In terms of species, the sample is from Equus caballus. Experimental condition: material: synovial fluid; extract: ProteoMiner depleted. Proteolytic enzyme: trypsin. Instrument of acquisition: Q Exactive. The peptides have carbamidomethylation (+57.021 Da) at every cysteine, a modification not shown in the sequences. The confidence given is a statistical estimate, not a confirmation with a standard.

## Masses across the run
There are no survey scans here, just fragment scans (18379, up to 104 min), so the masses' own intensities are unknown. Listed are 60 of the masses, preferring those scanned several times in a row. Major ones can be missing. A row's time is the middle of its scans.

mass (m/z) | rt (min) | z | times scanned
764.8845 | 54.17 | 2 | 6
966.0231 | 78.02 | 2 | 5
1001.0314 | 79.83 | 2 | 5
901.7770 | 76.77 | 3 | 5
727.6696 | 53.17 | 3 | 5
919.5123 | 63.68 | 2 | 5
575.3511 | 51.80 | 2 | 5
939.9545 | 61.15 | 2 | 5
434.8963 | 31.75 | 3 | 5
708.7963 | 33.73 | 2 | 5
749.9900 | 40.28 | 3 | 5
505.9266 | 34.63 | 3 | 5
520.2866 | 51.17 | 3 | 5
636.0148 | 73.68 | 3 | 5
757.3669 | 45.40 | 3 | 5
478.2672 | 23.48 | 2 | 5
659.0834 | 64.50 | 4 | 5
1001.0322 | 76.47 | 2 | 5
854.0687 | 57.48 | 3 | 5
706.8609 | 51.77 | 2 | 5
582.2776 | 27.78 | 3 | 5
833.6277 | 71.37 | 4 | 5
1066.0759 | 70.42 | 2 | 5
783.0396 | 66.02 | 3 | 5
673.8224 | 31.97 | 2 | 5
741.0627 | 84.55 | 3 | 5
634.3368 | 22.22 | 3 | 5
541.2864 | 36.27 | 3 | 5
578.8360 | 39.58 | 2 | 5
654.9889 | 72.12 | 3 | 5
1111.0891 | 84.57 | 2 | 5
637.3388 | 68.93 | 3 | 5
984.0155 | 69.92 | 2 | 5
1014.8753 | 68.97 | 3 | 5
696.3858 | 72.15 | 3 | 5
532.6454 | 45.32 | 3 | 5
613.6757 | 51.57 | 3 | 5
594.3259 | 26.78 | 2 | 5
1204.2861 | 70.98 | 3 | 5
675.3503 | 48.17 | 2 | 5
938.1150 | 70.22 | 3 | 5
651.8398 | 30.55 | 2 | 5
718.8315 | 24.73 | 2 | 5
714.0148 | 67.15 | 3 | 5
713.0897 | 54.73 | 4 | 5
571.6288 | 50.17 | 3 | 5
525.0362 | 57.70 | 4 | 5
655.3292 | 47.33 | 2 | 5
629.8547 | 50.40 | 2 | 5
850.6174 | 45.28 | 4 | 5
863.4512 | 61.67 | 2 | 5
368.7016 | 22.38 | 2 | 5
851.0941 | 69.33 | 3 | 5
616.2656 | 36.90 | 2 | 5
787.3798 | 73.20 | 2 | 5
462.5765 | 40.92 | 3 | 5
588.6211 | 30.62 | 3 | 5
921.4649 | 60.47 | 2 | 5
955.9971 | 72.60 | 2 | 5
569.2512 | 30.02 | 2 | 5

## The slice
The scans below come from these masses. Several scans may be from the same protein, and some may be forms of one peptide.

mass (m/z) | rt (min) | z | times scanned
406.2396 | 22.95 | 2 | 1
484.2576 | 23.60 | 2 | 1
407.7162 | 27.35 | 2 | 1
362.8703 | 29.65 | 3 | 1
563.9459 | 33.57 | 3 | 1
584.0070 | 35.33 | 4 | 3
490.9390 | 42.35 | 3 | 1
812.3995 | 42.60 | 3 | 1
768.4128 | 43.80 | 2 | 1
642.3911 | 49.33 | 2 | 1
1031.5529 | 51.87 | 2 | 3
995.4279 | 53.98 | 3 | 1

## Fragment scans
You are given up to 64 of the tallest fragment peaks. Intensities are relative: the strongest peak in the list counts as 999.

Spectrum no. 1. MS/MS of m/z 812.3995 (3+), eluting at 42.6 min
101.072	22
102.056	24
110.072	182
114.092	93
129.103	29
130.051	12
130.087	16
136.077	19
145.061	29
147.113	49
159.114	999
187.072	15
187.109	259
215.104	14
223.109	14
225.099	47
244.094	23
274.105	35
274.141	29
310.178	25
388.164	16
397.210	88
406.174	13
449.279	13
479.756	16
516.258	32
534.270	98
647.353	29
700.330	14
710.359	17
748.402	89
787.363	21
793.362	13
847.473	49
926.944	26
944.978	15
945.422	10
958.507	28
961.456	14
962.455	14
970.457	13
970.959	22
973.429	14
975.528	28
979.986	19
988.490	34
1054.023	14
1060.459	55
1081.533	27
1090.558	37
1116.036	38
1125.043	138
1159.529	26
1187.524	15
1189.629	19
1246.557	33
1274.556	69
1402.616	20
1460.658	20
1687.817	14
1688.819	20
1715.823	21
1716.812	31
Fragment assignments:
159.114  a2
187.109  b2
110.072  imm H
1125.043  y20(2+)
534.270  y4
748.402  y6
397.210  y3
147.113  y1
847.473  y7
225.099  internal-HS
1116.036  y20-H2O(2+)
1090.558  y9
274.105  internal-SGE
988.490  y17(2+)
1246.557  b12
516.258  y4-H2O
274.141  b3
647.353  y5
145.061  internal-SG
129.103  y1-H2O
975.528  y8
958.507  y8-NH3
1081.533  y19(2+)
310.178  y2
102.056  imm E
244.094  internal-DQ
101.072  imm Q
1460.658  b14
979.986  y17-NH3(2+)
136.077  imm Y
1189.629  y10
479.756  y8-NH3(2+)
130.087  y1-NH3
388.164  internal-HSY
187.072  internal-GE
944.978  y16(2+)
215.104  internal-DV
Sequences that fit: {"SVSGESGERLEDVDQVTLHSYK": "99%"}

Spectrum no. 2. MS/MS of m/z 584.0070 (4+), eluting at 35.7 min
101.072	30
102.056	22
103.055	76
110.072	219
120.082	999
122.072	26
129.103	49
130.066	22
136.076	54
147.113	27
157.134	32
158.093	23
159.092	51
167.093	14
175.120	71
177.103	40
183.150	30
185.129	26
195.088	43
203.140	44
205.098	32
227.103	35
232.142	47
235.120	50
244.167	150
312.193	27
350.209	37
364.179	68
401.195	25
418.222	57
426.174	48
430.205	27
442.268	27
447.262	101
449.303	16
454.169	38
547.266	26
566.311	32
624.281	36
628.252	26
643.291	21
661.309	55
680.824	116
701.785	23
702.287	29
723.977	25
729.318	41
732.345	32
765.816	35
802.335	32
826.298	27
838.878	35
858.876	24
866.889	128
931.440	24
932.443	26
Fragment assignments:
120.082  imm F
110.072  imm H
866.889  y16(2+)
680.824  y12(2+)
175.120  y1
418.222  y3
661.309  y5
159.092  imm W
232.142  y2
195.088  internal-GH
729.318  y21(3+)
177.103  a2
765.816  b15(2+)
732.345  y6
205.098  b2
101.072  imm Q
702.287  b14(2+) isotope
430.205  internal-DSRA
932.443  y8 isotope
547.266  y4
401.195  y3-NH3
931.440  y8
701.785  b14(2+)
158.093  y1-NH3
102.056  imm E
167.093  internal-GH-CO
Sequences that fit: {"FGDSGHGAEDSRADQAANEWGR": "99%"}

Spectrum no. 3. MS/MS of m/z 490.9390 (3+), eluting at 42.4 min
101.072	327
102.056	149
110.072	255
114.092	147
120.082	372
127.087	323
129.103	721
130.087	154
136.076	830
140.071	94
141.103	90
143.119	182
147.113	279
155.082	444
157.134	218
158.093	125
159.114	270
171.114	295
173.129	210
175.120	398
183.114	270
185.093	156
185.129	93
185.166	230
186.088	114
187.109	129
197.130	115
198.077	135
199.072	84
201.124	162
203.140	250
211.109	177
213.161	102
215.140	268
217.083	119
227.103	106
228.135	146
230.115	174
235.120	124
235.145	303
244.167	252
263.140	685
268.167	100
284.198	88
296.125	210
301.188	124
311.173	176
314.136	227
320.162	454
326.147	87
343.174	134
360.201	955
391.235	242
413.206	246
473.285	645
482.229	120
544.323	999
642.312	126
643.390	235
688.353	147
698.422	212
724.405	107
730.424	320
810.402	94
Fragment assignments:
544.323  y5
360.201  y3
473.285  y4
175.120  y1
101.072  imm Q
730.424  y7
183.114  b2-H2O
413.206  internal-PSEV
643.390  y6
314.136  internal-PSE
296.125  internal-PSE-H2O
173.129  a2
311.173  b3-H2O
201.124  b2
102.056  imm E
343.174  y3-NH3
642.312  b6
158.093  y1-NH3
301.188  a3
810.402  b8-H2O
284.198  internal-VAL
Sequences that fit: {"VTQPSEVSVALGQR": "99%"}

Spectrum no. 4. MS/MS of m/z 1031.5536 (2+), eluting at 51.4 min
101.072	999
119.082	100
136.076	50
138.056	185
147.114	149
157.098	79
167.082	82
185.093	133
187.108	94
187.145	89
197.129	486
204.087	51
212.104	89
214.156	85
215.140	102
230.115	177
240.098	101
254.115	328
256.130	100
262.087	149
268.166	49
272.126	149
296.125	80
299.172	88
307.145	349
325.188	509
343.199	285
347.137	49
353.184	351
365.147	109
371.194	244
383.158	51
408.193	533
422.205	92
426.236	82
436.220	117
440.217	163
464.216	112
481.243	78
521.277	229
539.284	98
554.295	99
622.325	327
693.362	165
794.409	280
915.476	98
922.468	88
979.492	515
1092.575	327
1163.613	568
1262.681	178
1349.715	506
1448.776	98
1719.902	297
Fragment assignments:
101.072  imm Q
1163.613  y11
408.193  y3
979.492  y9
325.188  b3-H2O
1349.715  y13
197.129  b2-H2O
307.145  y2
254.115  internal-PSS-H2O
622.325  y5
1092.575  y10
1719.902  y17
343.199  b3
794.409  y7
371.194  internal-PSSV
521.277  y4
1262.681  y12
230.115  internal-TQ
693.362  y6
147.114  y1
262.087  internal-TC
272.126  internal-PSS
185.093  internal-PS
215.140  b2
915.476  y18-H2O(2+)
1448.776  y14
187.108  internal-SV
187.145  a2
212.104  internal-TQ-H2O
299.172  internal-LGQ
922.468  y8
167.082  internal-PS-H2O
157.098  internal-PS-CO
Sequences that fit: {"LTQPSSVSVALGQTATITCK": "99%"}

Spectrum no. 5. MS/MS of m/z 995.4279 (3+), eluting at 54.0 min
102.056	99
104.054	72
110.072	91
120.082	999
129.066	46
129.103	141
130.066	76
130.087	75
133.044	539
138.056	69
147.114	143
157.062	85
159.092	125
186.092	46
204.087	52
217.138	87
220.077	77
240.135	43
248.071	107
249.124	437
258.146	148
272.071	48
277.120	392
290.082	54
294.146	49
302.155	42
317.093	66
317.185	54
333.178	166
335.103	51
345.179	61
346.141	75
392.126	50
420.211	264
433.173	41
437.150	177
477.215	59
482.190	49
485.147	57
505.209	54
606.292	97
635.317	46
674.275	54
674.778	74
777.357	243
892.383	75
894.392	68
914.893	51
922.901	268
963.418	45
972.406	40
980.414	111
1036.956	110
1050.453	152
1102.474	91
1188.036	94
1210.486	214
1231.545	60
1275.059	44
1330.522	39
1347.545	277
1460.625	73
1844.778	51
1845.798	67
Fragment assignments:
120.082  imm F
133.044  imm C(cam)
249.124  a2
277.120  b2
1347.545  y12
922.901  y17(2+)
420.211  y4
777.357  y7
1210.486  y11
437.150  b3
333.178  y3
1050.453  y10
258.146  y2-H2O
147.114  y1
129.103  y1-H2O
159.092  imm W
980.414  y18(2+)
1036.956  y19(2+)
248.071  internal-CS
102.056  imm E
606.292  y5
1102.474  y20(2+)
110.072  imm H
220.077  internal-CS-CO
892.383  y8
130.087  y1-NH3
674.778  y12(2+) isotope
1460.625  y13
104.054  imm M
894.392  y16(2+)
317.093  internal-CSS-H2O
345.179  internal-SSGL
290.082  internal-EC
674.275  y12(2+)
335.103  internal-CSS
392.126  internal-CSSG
272.071  internal-EC-H2O
963.418  y9
302.155  internal-GLM
1330.522  y12-NH3
Sequences that fit: {"FECSSGLMLDGPTEIHCSADGNWSGEK": "99%"}

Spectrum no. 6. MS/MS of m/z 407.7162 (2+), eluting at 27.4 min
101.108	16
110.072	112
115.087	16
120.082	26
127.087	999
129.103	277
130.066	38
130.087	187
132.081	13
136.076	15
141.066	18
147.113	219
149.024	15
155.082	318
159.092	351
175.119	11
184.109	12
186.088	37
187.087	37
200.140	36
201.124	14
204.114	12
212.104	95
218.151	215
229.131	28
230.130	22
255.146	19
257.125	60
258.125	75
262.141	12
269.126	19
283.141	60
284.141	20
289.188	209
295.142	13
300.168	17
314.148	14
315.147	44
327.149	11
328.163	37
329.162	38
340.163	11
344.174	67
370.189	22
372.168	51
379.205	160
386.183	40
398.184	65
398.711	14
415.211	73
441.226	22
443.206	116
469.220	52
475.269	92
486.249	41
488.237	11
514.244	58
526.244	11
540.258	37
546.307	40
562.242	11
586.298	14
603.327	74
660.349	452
Fragment assignments:
127.087  a2
660.349  y7
159.092  imm W
155.082  b2
129.103  y1-H2O
147.113  y1
218.151  y2
289.188  y3
130.087  y1-NH3
379.205  y8(2+)
212.104  b3
475.269  y4
258.125  internal-AW
603.327  y6
283.141  internal-PGGA
469.220  internal-PGGAW
372.168  internal-GGAW
315.147  internal-GAW
546.307  y5
386.183  internal-GAWA
329.162  internal-AWA
186.088  internal-GGA
540.258  internal-PGGAWA
200.140  y2-H2O
230.130  internal-AW-CO
269.126  b4
101.108  imm K
398.711  p-H2O(2+)
201.124  y2-NH3
586.298  y6-NH3
184.109  a3
526.244  b6
340.163  b5
Sequences that fit: {"GPGGAWAAK": "99%"}

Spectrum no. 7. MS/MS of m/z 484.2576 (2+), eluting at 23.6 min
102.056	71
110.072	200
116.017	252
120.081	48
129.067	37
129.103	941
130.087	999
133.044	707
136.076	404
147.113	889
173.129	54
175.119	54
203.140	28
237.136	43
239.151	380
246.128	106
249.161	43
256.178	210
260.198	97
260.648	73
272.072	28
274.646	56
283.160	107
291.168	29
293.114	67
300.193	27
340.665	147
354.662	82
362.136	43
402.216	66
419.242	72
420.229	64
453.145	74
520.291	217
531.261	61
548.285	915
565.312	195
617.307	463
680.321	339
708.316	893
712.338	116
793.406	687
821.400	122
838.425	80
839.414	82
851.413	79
Fragment assignments:
130.087  y1-NH3
129.103  y1-H2O
548.285  b4
708.316  b5
147.113  y1
133.044  imm C(cam)
793.406  a6
136.076  imm Y
239.151  b2-NH3
680.321  a5
520.291  a4
256.178  b2
821.400  b6
712.338  y5
260.198  y2
354.662  b5(2+)
851.413  y6-NH3
453.145  internal-YEC
419.242  b3
102.056  imm E
293.114  internal-YE
402.216  b3-NH3
420.229  y3
531.261  b4-NH3
274.646  b4(2+)
Sequences that fit: {"VRYECIK": "75%"}

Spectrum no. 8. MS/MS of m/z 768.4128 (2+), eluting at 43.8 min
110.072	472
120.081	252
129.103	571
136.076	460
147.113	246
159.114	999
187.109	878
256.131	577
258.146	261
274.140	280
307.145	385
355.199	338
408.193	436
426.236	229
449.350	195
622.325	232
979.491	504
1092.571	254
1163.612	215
Against scan 4, the neutral mass is about 526.28 Da lighter. Recurring here: that scan's y1, y2, y3, y5, y9, y10 and y11.
Fragment assignments:
159.114  a2
187.109  b2
256.131  b3-H2O
129.103  y1-H2O
979.491  y9
408.193  y3
307.145  y2
355.199  b4-H2O
274.140  b3
258.146  internal-SVA
1092.571  y10
147.113  y1
622.325  y5
426.236  b5-H2O
1163.612  y11
Sequences that fit: {"SVSVALGQTATITCK": "99%"}

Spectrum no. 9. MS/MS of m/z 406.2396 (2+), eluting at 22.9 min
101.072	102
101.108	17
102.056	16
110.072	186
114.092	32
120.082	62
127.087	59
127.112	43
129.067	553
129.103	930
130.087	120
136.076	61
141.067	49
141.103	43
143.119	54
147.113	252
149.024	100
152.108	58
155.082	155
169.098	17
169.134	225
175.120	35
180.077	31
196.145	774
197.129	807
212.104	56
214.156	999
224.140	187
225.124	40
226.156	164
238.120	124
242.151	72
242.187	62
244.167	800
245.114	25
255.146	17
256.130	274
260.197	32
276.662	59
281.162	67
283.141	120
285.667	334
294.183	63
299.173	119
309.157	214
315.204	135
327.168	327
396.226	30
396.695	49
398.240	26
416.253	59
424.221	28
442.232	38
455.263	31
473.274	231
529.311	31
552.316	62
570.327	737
Fragment assignments:
214.156  a2
129.103  y1-H2O
244.167  y2
570.327  y6
285.667  y6(2+)
327.168  internal-PGTA
256.130  internal-PGT
147.113  y1
473.274  y5
224.140  b2-H2O
226.156  y2-H2O
155.082  internal-PG
315.204  y3
238.120  internal-PGT-H2O
130.087  y1-NH3
101.072  a1
242.151  b2
552.316  y6-H2O
276.662  y6-H2O(2+)
127.087  internal-PG-CO
416.253  y4
141.103  internal-AP-CO
225.124  b2-NH3
455.263  y5-H2O
396.226  b4
424.221  internal-PGTAP
398.240  y4-H2O
169.098  internal-AP
101.108  imm K
Sequences that fit: {"QIPGTAPK": "99%"}

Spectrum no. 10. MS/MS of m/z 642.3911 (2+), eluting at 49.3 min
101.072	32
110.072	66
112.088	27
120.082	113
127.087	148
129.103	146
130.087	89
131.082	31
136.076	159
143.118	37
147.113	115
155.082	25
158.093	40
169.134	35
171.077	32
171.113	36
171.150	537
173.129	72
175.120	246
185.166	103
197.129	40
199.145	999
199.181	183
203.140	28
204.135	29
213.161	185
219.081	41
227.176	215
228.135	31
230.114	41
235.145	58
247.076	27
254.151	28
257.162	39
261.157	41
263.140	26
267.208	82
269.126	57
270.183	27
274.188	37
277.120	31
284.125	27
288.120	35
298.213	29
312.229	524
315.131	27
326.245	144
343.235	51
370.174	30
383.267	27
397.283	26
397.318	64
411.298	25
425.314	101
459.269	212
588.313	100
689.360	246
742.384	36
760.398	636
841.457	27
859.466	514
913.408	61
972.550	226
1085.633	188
Fragment assignments:
199.145  b2
760.398  y7
171.150  a2
312.229  b3
859.466  y8
175.120  y1
689.360  y6
972.550  y9
227.176  internal-LL
459.269  y4
1085.633  y10
213.161  internal-VL
199.181  internal-LL-CO
326.245  internal-VLL
185.166  internal-VL-CO
425.314  b4
588.313  y5
397.318  a4
158.093  y1-NH3
257.162  y2-NH3
274.188  y2
143.118  internal-VA-CO
742.384  y7-H2O
171.113  internal-VA
288.120  internal-TEG
101.072  imm Q
228.135  internal-QV
315.131  internal-EGQ
841.457  y8-H2O
112.088  imm R-NH3
397.283  internal-LLVA
Sequences that fit: {"VVLLVATEGQVR": "99%"}

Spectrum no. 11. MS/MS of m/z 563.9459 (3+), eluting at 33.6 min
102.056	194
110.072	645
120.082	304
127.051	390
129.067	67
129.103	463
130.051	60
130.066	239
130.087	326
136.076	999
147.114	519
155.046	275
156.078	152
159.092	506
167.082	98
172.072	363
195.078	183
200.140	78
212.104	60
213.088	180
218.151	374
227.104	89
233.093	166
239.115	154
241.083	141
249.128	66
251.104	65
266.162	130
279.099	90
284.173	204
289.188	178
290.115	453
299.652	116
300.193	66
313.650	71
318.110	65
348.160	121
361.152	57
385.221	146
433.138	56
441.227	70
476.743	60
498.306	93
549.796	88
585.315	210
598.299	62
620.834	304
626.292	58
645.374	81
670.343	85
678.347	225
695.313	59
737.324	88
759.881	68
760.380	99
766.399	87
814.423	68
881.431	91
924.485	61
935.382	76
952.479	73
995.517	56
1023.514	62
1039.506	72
Compared with scan 6, this peptide measures about 875.40 Da heavier. Shared peaks include that scan's y1, y2 and y3.
Fragment assignments:
136.076  imm Y
147.114  y1
159.092  imm W
129.103  y1-H2O
218.151  y2
172.072  b2
130.087  y1-NH3
620.834  y13(2+)
155.046  b2-NH3
678.347  y14(2+)
585.315  y12(2+)
289.188  y3
760.380  y15(2+) isotope
279.099  internal-YD
549.796  y11(2+)
200.140  y2-H2O
759.881  y15(2+)
814.423  y9
129.067  internal-GA
318.110  b3-NH3
251.104  internal-YD-CO
212.104  internal-GPG
433.138  b4-NH3
Sequences that fit: {"GNYDAAQRGPGGAWAAK": "99%"}

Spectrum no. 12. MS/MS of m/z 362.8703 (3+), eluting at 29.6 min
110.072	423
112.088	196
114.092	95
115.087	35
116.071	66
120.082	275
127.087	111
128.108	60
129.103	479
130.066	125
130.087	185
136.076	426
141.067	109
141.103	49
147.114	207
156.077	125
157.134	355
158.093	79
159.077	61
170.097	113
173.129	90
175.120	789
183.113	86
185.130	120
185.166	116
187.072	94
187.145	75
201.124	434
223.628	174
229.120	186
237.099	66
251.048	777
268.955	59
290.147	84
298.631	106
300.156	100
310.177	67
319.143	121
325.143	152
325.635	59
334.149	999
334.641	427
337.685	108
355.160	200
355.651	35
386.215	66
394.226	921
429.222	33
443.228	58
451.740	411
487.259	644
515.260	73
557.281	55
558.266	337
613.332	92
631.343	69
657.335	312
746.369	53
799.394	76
Fragment assignments:
394.226  y6(2+)
175.120  y1
487.259  y8(2+)
451.740  y7(2+)
157.134  a2
558.266  y4-NH3
657.335  y5-NH3
112.088  imm R-NH3
223.628  y3(2+)
185.130  b2
337.685  y5(2+)
300.156  b3
290.147  y2
158.093  y1-NH3
443.228  y7-NH3(2+)
557.281  y4-H2O
429.222  y3-NH3
Sequences that fit: {"LADLVERDR": "99%"}

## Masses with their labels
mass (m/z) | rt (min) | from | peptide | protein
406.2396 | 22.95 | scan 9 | QIPGTAPK | IGL
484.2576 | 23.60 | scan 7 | VRYECIK (uncertain) | CFH, if the peptide is right
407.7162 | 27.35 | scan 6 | GPGGAWAAK | Serum amyloid A protein (F6ZPQ6)
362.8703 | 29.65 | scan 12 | LADLVERDR | ALDH1A1
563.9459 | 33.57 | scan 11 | GNYDAAQRGPGGAWAAK | Serum amyloid A protein (F6ZPQ6)
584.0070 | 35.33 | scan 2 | FGDSGHGAEDSRADQAANEWGR | Serum amyloid A protein (F6ZPQ6)
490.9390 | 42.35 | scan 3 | VTQPSEVSVALGQR | a variant or close relative of IGL
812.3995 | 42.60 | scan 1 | SVSGESGERLEDVDQVTLHSYK | ITIH2
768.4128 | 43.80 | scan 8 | SVSVALGQTATITCK | a variant or close relative of IGL
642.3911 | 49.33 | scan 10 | VVLLVATEGQVR | ACAN
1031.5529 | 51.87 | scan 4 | LTQPSSVSVALGQTATITCK | a variant or close relative of IGL
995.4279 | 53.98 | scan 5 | FECSSGLMLDGPTEIHCSADGNWSGEK | CFH

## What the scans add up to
- Scans 2, 6 and 11: 3 peptides of Serum amyloid A protein (LOC102150143, F6ZPQ6). These scans cover residues 56-72 and 90-111 of its 128 residues.
- Scans 3, 4, 8 and 9: 4 peptides of Immmunoglobulin lambda light chain variable region (IGL, A0A0A1E981) or of its close relatives.